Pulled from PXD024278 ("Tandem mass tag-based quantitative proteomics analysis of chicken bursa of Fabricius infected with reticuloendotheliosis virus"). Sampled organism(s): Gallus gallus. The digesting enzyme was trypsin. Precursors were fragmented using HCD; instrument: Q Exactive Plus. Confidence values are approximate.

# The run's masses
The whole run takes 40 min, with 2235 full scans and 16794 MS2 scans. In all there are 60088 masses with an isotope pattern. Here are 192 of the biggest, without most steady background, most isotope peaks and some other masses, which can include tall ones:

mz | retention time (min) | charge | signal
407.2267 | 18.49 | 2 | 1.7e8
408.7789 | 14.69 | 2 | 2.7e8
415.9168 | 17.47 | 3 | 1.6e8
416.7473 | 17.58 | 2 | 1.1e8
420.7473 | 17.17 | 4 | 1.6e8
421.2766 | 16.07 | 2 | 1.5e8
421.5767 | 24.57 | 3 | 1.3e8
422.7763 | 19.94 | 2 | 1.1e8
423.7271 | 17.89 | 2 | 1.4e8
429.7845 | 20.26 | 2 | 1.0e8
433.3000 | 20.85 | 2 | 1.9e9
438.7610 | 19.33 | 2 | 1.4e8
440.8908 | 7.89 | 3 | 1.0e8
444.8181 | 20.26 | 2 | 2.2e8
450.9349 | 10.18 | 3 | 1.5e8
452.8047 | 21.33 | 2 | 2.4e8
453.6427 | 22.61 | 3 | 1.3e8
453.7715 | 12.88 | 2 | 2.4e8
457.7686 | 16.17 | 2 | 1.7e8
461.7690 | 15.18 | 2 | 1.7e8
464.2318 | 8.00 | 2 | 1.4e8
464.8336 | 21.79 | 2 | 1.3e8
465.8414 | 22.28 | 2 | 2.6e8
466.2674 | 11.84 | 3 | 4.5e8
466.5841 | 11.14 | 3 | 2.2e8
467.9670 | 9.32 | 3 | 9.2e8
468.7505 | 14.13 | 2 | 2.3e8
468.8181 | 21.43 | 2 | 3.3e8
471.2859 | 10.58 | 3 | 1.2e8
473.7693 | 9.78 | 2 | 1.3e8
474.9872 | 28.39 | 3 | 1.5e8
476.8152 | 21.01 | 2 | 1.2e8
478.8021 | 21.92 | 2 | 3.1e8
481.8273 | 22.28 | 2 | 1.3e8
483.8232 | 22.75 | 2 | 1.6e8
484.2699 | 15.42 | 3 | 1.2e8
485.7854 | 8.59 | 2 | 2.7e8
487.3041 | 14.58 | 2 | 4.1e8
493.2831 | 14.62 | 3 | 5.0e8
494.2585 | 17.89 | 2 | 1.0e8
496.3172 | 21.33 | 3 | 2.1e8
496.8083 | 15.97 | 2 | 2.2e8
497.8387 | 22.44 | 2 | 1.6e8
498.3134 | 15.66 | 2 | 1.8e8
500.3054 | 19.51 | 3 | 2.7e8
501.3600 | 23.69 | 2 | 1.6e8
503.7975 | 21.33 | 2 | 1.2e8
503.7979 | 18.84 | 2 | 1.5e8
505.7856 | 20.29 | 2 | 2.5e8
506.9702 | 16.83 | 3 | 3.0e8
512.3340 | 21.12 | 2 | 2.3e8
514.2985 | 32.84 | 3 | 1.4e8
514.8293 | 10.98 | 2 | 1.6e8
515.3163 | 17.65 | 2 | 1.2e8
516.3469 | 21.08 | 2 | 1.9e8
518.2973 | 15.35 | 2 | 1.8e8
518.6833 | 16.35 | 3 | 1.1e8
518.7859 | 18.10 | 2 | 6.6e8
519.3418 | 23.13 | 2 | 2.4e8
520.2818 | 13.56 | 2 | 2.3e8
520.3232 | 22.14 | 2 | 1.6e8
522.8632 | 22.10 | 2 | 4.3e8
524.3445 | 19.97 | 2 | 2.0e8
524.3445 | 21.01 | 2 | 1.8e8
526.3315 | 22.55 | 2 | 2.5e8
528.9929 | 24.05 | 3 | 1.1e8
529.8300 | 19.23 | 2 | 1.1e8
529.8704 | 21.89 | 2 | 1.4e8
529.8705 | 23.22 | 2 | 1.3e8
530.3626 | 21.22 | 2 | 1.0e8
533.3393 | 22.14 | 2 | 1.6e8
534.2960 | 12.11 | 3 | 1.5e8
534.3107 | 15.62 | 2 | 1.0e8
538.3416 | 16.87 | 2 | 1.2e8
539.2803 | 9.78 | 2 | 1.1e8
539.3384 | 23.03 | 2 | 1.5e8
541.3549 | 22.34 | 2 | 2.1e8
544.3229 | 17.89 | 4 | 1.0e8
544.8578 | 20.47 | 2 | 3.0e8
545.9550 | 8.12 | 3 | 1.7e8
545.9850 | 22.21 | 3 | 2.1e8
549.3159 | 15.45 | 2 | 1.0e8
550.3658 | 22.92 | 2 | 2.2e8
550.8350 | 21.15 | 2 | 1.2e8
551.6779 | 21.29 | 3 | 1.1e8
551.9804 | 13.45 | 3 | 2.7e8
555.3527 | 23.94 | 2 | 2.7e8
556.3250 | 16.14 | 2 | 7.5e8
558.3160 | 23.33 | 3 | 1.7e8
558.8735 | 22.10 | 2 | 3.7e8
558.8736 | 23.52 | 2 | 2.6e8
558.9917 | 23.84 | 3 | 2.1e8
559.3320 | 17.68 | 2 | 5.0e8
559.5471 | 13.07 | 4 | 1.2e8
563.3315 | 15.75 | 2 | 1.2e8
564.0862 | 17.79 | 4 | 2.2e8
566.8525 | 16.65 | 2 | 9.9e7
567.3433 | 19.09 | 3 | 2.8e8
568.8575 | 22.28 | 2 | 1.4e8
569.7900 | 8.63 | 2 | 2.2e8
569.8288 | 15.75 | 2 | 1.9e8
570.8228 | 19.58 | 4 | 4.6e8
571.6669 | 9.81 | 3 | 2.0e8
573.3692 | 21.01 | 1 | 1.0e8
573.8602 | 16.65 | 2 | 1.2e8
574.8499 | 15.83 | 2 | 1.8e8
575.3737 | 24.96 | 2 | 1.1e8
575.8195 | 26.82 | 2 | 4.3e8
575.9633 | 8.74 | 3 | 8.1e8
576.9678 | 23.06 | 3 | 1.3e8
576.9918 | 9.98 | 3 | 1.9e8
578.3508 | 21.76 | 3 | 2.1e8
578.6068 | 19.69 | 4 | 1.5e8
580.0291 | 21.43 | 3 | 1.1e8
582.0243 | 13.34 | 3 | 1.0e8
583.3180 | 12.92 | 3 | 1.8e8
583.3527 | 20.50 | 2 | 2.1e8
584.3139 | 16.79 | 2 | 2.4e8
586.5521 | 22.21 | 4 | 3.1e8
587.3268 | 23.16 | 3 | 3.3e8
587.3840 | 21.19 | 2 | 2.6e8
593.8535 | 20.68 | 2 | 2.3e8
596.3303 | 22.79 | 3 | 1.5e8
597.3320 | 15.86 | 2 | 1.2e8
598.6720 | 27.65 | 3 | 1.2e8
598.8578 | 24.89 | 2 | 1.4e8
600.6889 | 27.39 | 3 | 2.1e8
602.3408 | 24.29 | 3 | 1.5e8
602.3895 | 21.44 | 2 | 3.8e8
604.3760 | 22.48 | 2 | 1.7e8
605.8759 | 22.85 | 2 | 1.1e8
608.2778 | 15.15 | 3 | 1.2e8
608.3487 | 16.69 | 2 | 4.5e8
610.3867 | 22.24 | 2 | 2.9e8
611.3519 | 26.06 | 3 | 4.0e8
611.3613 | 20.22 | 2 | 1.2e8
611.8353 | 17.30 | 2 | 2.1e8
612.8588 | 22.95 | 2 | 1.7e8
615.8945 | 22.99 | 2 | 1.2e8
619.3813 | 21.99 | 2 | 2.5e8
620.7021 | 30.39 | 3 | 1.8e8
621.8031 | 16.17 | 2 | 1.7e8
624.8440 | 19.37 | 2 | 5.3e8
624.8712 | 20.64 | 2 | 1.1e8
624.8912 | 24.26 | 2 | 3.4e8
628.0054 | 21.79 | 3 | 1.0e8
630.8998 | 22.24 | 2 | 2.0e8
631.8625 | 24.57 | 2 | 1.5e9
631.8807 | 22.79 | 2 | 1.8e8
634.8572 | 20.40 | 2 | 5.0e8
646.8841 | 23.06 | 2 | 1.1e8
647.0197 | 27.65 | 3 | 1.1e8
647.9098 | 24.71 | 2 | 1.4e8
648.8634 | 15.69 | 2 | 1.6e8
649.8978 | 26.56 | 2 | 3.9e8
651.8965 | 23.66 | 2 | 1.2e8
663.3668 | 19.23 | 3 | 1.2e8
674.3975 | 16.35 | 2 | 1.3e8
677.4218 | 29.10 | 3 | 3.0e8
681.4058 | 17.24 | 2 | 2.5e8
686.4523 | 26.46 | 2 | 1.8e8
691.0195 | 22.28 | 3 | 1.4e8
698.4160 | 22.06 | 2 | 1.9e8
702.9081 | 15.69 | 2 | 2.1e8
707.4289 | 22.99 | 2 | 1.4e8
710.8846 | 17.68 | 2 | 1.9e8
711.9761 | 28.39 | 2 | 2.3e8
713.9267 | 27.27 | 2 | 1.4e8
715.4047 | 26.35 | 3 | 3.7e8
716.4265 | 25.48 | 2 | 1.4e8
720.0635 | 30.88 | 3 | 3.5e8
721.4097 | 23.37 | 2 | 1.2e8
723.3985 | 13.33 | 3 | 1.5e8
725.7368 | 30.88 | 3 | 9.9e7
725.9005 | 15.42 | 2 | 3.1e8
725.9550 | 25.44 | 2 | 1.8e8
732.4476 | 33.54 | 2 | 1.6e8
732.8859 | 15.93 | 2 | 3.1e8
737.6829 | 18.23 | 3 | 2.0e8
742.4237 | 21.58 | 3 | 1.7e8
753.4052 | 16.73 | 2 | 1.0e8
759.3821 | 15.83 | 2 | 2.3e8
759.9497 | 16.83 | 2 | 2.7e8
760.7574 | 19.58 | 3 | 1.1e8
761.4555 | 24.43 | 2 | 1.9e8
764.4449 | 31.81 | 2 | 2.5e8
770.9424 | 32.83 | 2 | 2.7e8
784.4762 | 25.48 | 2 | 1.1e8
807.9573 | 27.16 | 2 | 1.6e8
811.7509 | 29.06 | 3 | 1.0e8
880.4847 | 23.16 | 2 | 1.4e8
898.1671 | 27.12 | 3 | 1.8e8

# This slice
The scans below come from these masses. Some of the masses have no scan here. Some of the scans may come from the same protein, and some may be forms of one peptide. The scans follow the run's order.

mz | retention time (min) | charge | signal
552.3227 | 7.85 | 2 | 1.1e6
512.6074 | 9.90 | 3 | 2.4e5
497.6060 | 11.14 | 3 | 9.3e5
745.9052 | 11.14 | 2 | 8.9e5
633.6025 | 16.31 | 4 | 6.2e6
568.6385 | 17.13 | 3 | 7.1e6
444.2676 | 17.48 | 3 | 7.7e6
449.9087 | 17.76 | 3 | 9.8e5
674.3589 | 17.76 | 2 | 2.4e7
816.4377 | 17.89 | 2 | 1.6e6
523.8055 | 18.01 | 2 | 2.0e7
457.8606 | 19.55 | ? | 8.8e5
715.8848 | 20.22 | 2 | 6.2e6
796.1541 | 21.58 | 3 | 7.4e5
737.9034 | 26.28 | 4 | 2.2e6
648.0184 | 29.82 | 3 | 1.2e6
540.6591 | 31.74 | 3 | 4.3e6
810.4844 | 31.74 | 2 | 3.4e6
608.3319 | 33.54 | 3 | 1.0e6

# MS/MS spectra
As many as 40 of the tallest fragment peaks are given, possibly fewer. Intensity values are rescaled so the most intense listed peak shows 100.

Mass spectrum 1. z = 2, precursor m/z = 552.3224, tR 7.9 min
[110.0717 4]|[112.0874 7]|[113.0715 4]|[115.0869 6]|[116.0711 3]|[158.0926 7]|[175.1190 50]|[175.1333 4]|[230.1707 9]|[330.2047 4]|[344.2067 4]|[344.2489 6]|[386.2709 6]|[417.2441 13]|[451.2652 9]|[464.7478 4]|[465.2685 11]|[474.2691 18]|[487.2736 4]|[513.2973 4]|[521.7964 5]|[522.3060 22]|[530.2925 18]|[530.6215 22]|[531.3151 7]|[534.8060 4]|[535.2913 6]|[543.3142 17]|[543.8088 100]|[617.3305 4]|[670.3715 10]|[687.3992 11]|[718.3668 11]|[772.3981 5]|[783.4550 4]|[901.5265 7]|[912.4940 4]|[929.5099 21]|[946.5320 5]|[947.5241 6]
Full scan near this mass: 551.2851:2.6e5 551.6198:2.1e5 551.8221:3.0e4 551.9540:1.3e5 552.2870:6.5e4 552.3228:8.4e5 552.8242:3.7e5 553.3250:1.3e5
Assigned peaks: {"immonium R-NH3": 112.0874, "y1-NH3": 158.0926, "y1": 175.1190, "cleaved tag": 230.1707, "b4(2+)": 344.2067, "b1": 386.2709, "y3": 417.2441, "b6(2+)": 465.2685, "p-H2O(2+)": 543.3142, "p-NH3(2+)": 543.8088, "y5": 617.3305, "b4-NH3": 670.3715, "b4": 687.3992, "y6": 718.3668, "b5-NH3": 783.4550, "a6": 901.5265, "b6-NH3": 912.4940, "b6": 929.5099}
Candidates:
- (tmt)-RTAELER, less likely

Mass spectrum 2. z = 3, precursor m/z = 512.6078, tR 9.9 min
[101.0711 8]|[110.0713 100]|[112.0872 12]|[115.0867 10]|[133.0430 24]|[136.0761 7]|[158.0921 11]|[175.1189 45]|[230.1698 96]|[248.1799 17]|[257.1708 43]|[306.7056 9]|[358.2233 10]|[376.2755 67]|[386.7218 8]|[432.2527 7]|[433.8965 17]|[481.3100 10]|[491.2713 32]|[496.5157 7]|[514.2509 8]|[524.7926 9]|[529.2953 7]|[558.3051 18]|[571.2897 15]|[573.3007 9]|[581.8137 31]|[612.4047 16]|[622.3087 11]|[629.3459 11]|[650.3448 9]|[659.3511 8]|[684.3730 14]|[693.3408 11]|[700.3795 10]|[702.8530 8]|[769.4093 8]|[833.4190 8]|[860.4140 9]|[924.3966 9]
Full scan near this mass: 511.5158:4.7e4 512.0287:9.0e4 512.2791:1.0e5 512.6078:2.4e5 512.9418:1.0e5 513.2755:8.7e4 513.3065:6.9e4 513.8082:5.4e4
Assigned peaks: {"immonium H": 110.0713, "immonium C(cam)": 133.0430, "cleaved tag": 230.1698, "y2(2+)": 257.1708, "y3(2+)": 306.7056, "y1": 376.2755, "y4(2+)": 386.7218, "p-CH4SO(3+)": 491.2713, "b4-CH4SO": 558.3051, "y3": 612.4047, "b4": 622.3087, "b5-CH4SO": 629.3459, "b5": 693.3408, "b6-CH4SO": 700.3795, "b7-CH4SO": 860.4140}
Candidates:
- (tmt)-GM(ox)TSAAC(cam)VHK(tmt), almost certain

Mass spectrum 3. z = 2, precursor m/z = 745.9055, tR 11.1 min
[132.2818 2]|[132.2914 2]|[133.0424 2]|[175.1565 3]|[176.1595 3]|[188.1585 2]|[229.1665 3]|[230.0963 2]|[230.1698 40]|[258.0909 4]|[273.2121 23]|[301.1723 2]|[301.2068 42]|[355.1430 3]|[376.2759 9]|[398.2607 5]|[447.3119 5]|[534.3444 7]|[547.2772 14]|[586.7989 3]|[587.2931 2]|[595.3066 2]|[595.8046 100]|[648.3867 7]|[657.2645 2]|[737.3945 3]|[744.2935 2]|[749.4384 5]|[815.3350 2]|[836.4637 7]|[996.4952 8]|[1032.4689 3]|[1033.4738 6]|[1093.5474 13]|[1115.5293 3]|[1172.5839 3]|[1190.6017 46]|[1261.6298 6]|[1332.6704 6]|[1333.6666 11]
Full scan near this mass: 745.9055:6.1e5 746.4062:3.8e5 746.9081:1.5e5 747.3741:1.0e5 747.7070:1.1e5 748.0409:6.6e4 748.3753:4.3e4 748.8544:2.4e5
Assigned peaks: {"immonium C(cam)": 133.0424, "int(PC(cam)-CO)": 230.0963, "cleaved tag": 230.1698, "int(PC(cam))": 258.0909, "a1": 273.2121, "b1": 301.2068, "int(PPC(cam))": 355.1430, "y1": 376.2759, "b2": 398.2607, "y2": 447.3119, "y3": 534.3444, "y8(2+)": 547.2772, "y9-H2O(2+)": 586.7989, "y9-NH3(2+)": 587.2931, "y9(2+)": 595.8046, "y4": 648.3867, "int(PPC(cam)STN)": 657.2645, "p-NH3(2+)": 737.3945, "y5": 749.4384, "y6": 836.4637, "y7": 996.4952, "y8": 1093.5474, "b9": 1115.5293, "y9-H2O": 1172.5839, "y9": 1190.6017}
Candidates:
- (tmt)-APPC(cam)STNSAK(tmt), almost certain

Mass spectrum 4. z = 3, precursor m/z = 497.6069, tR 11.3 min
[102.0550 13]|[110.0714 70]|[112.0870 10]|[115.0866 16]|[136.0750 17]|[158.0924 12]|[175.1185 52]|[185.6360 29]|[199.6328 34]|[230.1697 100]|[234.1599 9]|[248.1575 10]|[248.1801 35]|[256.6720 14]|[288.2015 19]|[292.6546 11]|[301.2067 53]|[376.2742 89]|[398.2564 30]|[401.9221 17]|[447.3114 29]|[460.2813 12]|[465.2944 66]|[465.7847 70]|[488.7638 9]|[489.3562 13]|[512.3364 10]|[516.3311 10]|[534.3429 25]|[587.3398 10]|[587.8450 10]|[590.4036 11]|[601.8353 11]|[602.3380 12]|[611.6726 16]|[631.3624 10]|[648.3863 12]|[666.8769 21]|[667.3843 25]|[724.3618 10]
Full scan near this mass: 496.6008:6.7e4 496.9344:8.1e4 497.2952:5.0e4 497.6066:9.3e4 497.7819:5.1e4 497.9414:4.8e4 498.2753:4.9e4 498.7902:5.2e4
Same neutral mass as scan 3, in a different charge state and at about the same time. The peaks in common include scan 3's b1, b2, y1, y2, y3 and y4.
Assigned peaks: {"cleaved tag": 230.1697, "b1": 301.2067, "y1": 376.2742, "b2": 398.2564, "y2": 447.3114, "y3-H2O": 516.3311, "y3": 534.3429, "y4-NH3": 631.3624, "y4": 648.3863, "b5-H2O": 724.3618}
Candidates:
- (tmt)-APPC(cam)STNSAK(tmt), almost certain

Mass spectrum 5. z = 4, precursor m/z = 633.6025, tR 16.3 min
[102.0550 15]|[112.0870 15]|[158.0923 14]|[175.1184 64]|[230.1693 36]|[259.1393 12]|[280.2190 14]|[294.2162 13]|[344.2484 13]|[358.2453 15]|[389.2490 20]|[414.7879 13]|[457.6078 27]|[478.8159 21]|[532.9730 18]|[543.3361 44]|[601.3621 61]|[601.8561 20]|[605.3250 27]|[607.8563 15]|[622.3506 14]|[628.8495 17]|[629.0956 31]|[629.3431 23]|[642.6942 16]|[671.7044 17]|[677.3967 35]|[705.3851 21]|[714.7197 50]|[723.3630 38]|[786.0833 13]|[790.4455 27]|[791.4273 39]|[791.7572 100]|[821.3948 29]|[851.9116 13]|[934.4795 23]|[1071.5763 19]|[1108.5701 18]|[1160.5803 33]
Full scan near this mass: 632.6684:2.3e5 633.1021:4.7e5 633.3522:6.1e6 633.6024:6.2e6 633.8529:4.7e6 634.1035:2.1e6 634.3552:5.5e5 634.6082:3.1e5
Assigned peaks: {"immonium E": 102.0550, "immonium R-NH3": 112.0870, "y1-NH3": 158.0923, "y1": 175.1184, "cleaved tag": 230.1693, "y2-NH3": 259.1393, "b1(2+)": 294.2162, "b2(2+)": 358.2453, "y3": 389.2490, "b3(2+)": 414.7879, "b7(3+)": 457.6078, "b4(2+)": 478.8159, "b9(3+)": 532.9730, "b5(2+)": 543.3361, "y5": 605.3250, "b6(2+)": 607.8563, "p-H2O(4+)": 628.8495, "p-NH3(4+)": 629.0956, "p-NH3(4+) 13C": 629.3431, "b12(3+)": 642.6942, "b13(3+)": 671.7044, "b7-NH3(2+)": 677.3967, "b14(3+)": 714.7197, "y12(2+)": 723.3630, "b9-NH3(2+)": 790.4455, "y7": 821.3948, "y14(2+)": 851.9116, "y8": 934.4795, "b14(2+)": 1071.5763, "y10": 1160.5803}
Candidates:
- (tmt)-K(tmt)QLQEERPELSESELTR isolated at M+1, almost certain

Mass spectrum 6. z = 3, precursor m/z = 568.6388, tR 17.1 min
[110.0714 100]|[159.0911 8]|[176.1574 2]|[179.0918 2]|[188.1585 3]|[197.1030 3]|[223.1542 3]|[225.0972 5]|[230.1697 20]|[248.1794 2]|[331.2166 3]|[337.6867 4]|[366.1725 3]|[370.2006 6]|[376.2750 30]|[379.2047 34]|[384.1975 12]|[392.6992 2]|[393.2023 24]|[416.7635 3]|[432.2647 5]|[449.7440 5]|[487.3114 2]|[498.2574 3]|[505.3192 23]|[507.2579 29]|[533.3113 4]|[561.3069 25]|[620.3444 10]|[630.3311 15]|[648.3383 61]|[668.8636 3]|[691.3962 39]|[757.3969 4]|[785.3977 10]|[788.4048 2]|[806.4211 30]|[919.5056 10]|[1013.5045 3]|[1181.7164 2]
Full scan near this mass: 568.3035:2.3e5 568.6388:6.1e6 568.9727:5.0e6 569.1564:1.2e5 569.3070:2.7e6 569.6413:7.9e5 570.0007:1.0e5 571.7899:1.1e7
Assigned peaks: {"immonium H": 110.0714, "immonium W": 159.0911, "int(SH-CO)": 197.1030, "int(SH)": 225.0972, "cleaved tag": 230.1697, "b1": 331.2166, "y3-NH3(2+)": 337.6867, "y1": 376.2750, "b5-H2O(2+)": 384.1975, "b5(2+)": 393.2023, "b2": 432.2647, "b6(2+)": 449.7440, "y2-H2O": 487.3114, "b7-H2O(2+)": 498.2574, "y2": 505.3192, "b7(2+)": 507.2579, "a3": 533.3113, "b3": 561.3069, "a4": 620.3444, "b4-H2O": 630.3311, "b4": 648.3383, "y3": 691.3962, "b5": 785.3977, "y4-H2O": 788.4048, "y4": 806.4211, "y5": 919.5056, "b7": 1013.5045}
Candidates:
- (tmt)-TTESHLDWEK(tmt), almost certain

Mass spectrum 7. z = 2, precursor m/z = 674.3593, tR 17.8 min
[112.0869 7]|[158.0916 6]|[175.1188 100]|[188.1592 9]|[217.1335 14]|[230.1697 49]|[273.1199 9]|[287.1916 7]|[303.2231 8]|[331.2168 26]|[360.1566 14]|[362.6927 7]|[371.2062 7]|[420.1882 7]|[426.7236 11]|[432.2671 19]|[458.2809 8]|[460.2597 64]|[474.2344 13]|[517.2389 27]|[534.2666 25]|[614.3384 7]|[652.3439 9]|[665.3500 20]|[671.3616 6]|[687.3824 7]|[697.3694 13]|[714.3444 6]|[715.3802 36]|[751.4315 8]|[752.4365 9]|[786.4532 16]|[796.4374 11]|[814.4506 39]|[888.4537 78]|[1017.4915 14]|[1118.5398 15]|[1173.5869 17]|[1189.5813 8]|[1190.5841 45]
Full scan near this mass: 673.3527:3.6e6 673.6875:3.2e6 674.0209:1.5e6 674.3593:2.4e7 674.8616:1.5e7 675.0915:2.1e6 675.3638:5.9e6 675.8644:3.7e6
Assigned peaks: {"immonium R-NH3": 112.0869, "y1-NH3": 158.0916, "y1": 175.1188, "cleaved tag": 230.1697, "y2-NH3": 273.1199, "a1": 303.2231, "b1": 331.2168, "int(PFD)": 360.1566, "y3-NH3": 420.1882, "a2": 432.2671, "b2": 460.2597, "y4-NH3": 517.2389, "y4": 534.2666, "b4": 614.3384, "p-H2O(2+)": 665.3500, "a5": 687.3824, "b5-H2O": 697.3694, "b5": 715.3802, "a6": 786.4532, "b6-H2O": 796.4374, "b6": 814.4506, "y8": 888.4537, "y9": 1017.4915, "b9": 1173.5869}
Candidates:
- (tmt)-TEPGTVPFDR, almost certain

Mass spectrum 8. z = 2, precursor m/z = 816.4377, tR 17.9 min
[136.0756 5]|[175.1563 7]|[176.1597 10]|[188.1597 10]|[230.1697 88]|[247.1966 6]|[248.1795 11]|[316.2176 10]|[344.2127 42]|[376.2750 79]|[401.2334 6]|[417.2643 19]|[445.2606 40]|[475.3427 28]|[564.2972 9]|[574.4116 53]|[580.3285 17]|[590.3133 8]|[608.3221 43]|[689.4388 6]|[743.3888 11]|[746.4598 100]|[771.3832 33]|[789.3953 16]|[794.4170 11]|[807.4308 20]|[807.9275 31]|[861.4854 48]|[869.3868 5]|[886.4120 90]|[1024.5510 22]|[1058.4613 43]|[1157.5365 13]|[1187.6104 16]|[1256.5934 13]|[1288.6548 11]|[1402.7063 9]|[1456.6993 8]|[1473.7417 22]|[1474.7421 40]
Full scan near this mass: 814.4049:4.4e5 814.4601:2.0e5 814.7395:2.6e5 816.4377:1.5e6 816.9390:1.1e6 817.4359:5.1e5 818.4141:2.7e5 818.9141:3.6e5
Assigned peaks: {"immonium Y": 136.0756, "cleaved tag": 230.1697, "a1": 316.2176, "b1": 344.2127, "y1": 376.2750, "a2": 417.2643, "b2": 445.2606, "y2": 475.3427, "y3": 574.4116, "a3": 580.3285, "b3-H2O": 590.3133, "b3": 608.3221, "y4": 689.4388, "a4": 743.3888, "y5": 746.4598, "b4": 771.3832, "p-H2O(2+)": 807.4308, "p-NH3(2+)": 807.9275, "y6": 861.4854, "b5-NH3": 869.3868, "b5": 886.4120, "y7": 1024.5510, "b7": 1058.4613, "b8": 1157.5365, "y8": 1187.6104, "b9": 1256.5934, "y9": 1288.6548}
Candidates:
- (tmt)-NTYYN(deam)GDVVK(tmt), almost certain

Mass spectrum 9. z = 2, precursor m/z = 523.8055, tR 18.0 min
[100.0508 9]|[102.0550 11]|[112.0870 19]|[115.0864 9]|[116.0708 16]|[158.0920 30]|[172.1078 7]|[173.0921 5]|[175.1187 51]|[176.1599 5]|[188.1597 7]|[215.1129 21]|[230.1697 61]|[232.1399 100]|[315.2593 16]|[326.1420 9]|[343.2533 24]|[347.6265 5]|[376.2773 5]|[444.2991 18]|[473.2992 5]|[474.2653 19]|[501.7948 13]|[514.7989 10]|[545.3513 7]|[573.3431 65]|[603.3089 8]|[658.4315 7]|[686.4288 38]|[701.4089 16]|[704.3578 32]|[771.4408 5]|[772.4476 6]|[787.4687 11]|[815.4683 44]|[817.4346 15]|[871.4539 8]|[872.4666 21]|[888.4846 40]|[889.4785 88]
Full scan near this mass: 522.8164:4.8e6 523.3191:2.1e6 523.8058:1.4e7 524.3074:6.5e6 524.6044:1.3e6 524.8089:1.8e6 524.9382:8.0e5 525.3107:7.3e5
Assigned peaks: {"immonium E": 102.0550, "immonium R-NH3": 112.0870, "y1-NH3": 158.0920, "y1": 175.1187, "y2-NH3": 215.1129, "cleaved tag": 230.1697, "y2": 232.1399, "a1": 315.2593, "b1": 343.2533, "b2": 444.2991, "y4": 474.2653, "p-H2O(2+)": 514.7989, "a3": 545.3513, "b3": 573.3431, "y5": 603.3089, "a4": 658.4315, "b4": 686.4288, "y6": 704.3578, "b5": 815.4683}
Candidates:
- (tmt)-LTELEGR, almost certain

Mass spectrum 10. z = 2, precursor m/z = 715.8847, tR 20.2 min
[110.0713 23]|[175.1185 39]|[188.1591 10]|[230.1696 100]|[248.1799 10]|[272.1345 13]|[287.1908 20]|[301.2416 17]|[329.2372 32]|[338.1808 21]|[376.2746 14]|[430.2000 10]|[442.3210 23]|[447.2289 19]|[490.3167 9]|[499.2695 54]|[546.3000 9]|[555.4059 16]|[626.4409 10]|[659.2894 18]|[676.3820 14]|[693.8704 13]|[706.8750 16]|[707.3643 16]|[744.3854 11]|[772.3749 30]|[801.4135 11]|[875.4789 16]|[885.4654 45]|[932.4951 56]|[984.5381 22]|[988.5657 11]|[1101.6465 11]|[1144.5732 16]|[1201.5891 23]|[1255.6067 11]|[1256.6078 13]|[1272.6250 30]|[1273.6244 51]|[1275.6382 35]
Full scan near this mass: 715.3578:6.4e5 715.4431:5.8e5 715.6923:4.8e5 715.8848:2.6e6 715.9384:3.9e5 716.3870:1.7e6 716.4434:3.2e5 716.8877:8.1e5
Assigned peaks: {"y1": 175.1185, "cleaved tag": 230.1696, "y2-NH3": 272.1345, "b1": 287.1908, "y4-NH3": 430.2000, "y4": 447.2289, "b3": 499.2695, "y5": 546.3000, "p-H2O(2+)": 706.8750, "p-NH3(2+)": 707.3643, "b6": 885.4654, "y8": 932.4951, "b7": 984.5381, "y10": 1144.5732}
Candidates:
- (tmt)-GPDC(cam)LLVGTNR, almost certain

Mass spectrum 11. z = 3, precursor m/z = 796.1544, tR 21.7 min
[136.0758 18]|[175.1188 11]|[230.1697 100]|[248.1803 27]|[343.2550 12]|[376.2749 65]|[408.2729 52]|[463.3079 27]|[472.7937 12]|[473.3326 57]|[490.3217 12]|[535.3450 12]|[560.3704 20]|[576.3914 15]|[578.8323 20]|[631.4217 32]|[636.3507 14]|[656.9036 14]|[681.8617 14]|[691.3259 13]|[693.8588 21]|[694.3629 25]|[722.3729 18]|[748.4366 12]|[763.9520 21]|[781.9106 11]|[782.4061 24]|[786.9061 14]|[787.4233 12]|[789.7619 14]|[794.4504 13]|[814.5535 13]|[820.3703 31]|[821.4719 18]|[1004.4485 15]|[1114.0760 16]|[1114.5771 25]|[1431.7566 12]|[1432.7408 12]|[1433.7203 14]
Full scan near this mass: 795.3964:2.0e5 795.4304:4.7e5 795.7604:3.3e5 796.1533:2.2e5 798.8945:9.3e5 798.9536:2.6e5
Assigned peaks: no ion series assigned
Candidates: no confident match

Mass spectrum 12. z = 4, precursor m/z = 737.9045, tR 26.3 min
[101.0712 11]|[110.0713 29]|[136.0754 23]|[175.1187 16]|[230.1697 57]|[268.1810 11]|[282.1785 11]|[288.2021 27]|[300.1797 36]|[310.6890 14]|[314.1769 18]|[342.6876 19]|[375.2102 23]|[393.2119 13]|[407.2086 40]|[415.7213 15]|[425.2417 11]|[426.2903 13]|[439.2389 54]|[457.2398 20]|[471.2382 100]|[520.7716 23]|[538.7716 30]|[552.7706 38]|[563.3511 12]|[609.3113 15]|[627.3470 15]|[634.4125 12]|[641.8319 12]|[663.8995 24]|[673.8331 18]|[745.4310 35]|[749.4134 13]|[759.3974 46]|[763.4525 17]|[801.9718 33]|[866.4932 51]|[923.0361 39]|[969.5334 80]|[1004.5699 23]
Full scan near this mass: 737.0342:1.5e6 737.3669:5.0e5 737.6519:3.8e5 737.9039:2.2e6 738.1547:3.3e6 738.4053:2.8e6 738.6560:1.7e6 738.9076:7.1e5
Assigned peaks: {"immonium Q": 101.0712, "immonium H": 110.0713, "immonium Y": 136.0754, "y1": 175.1187, "cleaved tag": 230.1697, "y2": 288.2021, "b3(2+)": 314.1769, "b4(2+)": 342.6876, "b5(2+)": 407.2086, "b2-CH4SO": 426.2903, "y4-NH3": 457.2398, "b6(2+)": 471.2382, "b7(2+)": 552.7706, "b3-CH4SO": 563.3511, "b8(2+)": 609.3113, "b3": 627.3470, "int(LYK(tmt))": 634.4125, "y10(2+)": 663.8995, "b9(2+)": 673.8331, "y11(2+)": 745.4310, "b5-CH4SO": 749.4134, "y7": 759.3974, "int(ELYK(tmt))": 763.4525, "y12(2+)": 801.9718, "y13(2+)": 866.4932, "y14(2+)": 923.0361, "y9": 969.5334, "y15(2+)": 1004.5699}
Candidates:
- (tmt)-M(ox)LHGEQYLELYK(tmt)PLPTSGELR, almost certain

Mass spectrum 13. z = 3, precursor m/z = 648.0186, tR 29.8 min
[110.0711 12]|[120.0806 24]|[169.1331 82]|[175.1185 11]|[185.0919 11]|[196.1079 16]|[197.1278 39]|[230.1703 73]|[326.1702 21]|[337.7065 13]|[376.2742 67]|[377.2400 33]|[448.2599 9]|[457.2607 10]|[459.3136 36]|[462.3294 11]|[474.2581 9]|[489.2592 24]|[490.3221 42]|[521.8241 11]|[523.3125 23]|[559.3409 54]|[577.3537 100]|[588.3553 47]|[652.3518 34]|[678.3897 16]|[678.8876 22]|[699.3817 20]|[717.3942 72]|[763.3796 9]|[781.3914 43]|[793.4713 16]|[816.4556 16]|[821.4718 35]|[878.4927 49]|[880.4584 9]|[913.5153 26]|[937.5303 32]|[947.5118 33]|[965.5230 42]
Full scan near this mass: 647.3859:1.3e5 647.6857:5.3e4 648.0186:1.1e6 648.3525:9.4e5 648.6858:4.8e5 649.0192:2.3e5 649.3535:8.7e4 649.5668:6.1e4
Assigned peaks: {"immonium F": 120.0806, "int(PV-CO)": 169.1331, "int(SP)": 185.0919, "int(PV)": 197.1278, "cleaved tag": 230.1703, "int(PVE)": 326.1702, "y1": 376.2742, "b1": 377.2400, "y6-CH4SO(2+)": 457.2607, "y2-CH4SO": 459.3136, "a2": 462.3294, "y6(2+)": 489.2592, "b2": 490.3221, "y2": 523.3125, "b3-H2O": 559.3409, "b3": 577.3537, "y3-CH4SO": 588.3553, "y3": 652.3518, "y4-CH4SO": 717.3942, "y4-H2O": 763.3796, "y4": 781.3914, "b5": 821.4718, "b6": 878.4927, "y5": 880.4584, "y6-CH4SO": 913.5153, "a7": 937.5303, "b7-H2O": 947.5118, "b7": 965.5230}
Candidates:
- (tmt)-FISPFGSPVEEM(ox)K(tmt), almost certain

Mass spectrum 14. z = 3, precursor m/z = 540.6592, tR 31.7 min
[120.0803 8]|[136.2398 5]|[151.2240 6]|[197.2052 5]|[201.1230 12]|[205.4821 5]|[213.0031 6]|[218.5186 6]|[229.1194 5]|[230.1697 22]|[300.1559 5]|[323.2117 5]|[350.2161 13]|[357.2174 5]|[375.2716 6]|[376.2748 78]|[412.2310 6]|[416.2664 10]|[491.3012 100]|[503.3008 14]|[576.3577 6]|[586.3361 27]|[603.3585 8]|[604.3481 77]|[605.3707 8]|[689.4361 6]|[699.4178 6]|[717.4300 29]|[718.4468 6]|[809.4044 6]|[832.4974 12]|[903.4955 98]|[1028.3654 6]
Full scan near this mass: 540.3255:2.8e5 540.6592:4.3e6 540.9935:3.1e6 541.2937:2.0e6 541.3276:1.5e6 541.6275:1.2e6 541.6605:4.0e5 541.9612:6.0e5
Assigned peaks: {"int(DL-CO)": 201.1230, "int(DL)": 229.1194, "cleaved tag": 230.1697, "int(IAD)": 300.1559, "y1": 376.2748, "b2": 416.2664, "y2": 491.3012, "b3": 503.3008, "a4": 576.3577, "b4-H2O": 586.3361, "b4": 604.3481, "a5": 689.4361, "b5-H2O": 699.4178, "b5": 717.4300, "y5": 832.4974, "b7": 903.4955}
Candidates:
- (tmt)-SVSTIADLLDK(tmt), almost certain

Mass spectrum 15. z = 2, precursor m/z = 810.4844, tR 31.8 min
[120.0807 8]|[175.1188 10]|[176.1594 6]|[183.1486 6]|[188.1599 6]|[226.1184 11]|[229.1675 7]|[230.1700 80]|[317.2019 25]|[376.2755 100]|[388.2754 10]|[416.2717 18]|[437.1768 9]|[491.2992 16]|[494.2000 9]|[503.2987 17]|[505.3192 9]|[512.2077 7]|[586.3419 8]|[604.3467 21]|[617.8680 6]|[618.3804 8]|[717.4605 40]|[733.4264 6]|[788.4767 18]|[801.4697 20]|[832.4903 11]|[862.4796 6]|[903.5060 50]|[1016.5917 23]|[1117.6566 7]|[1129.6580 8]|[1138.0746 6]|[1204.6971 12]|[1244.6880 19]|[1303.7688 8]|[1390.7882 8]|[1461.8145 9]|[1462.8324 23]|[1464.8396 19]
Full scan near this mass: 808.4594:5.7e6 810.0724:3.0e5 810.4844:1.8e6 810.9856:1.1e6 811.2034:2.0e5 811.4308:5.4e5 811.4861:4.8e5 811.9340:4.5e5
The same neutral mass as scan 14, at another charge and at about the same time. The peaks in common include scan 14's b2, b3, b4, b7, y1, y2 and y5.
Assigned peaks: {"cleaved tag": 230.1700, "b1": 317.2019, "y1": 376.2755, "a2": 388.2754, "b2": 416.2717, "y2": 491.2992, "b3": 503.2987, "b4-H2O": 586.3419, "b4": 604.3467, "y4": 717.4605, "b6": 788.4767, "p-H2O(2+)": 801.4697, "y5": 832.4903, "b7": 903.5060, "b8": 1016.5917, "y8": 1117.6566, "b9": 1129.6580, "y9": 1204.6971, "b10": 1244.6880, "y10": 1303.7688}
Candidates:
- (tmt)-SVSTIADLLDK(tmt), almost certain

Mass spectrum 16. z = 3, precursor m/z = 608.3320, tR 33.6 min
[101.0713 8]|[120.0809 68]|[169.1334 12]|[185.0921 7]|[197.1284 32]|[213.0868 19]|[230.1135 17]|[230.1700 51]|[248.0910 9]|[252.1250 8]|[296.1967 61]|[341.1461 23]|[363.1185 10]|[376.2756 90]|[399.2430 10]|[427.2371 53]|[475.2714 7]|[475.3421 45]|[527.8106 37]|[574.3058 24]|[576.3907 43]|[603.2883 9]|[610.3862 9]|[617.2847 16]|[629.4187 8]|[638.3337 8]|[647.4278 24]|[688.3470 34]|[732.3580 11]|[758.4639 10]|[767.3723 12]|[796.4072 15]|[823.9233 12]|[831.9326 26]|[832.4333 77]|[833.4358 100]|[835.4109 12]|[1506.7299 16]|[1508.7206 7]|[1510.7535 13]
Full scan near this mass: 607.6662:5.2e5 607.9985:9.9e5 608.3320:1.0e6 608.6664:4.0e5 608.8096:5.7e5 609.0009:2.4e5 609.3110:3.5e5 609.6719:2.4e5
Assigned peaks: no ion series assigned
Candidates: unknown

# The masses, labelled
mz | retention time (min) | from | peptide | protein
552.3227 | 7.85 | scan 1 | (tmt)-RTAELER (only a guess) | EMILIN1, if the peptide is right
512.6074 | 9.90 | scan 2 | (tmt)-GM(ox)TSAAC(cam)VHK(tmt) | ATP7A
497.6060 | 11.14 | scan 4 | (tmt)-APPC(cam)STNSAK(tmt) | UBTF
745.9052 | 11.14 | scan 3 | (tmt)-APPC(cam)STNSAK(tmt) | UBTF
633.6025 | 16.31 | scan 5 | (tmt)-K(tmt)QLQEERPELSESELTR isolated at M+1 | UBTF
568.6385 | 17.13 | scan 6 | (tmt)-TTESHLDWEK(tmt) | UBTF
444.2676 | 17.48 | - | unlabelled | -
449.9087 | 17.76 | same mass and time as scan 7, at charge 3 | (tmt)-TEPGTVPFDR | EMILIN1
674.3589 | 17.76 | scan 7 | (tmt)-TEPGTVPFDR | EMILIN1
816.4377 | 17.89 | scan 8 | (tmt)-NTYYN(deam)GDVVK(tmt) | CFH
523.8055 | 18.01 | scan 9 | (tmt)-LTELEGR | EMILIN1
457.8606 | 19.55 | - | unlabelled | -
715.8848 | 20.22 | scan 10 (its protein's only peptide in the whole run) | (tmt)-GPDC(cam)LLVGTNR | PGP (rests on one peptide)
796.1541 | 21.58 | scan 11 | unlabelled | -
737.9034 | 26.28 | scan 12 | (tmt)-M(ox)LHGEQYLELYK(tmt)PLPTSGELR | HSD17B4
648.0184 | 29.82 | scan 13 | (tmt)-FISPFGSPVEEM(ox)K(tmt) | AHCTF1
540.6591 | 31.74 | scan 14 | (tmt)-SVSTIADLLDK(tmt) | HSD17B4
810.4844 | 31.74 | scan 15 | (tmt)-SVSTIADLLDK(tmt) | HSD17B4
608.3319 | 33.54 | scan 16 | unlabelled | -

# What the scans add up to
- Scans 3, 4, 5 and 6: 3 peptides of Nucleolar transcription factor 1 (UBTF, A0A8V1A889). These scans cover residues 22-31, 397-413 and 524-533 of its 774 residues.
- Scans 7 and 9: 2 peptides of Elastin microfibril interfacer 1 (EMILIN1, A0A8V0Y0F3). These scans cover residues 360-366 and 658-667 of its 788 residues. Scan 1 may belong here too.
- Scans 12, 14 and 15: 2 peptides of Peroxisomal multifunctional enzyme type 2 (HSD17B4, O42484). These scans cover residues 404-435 of its 735 residues.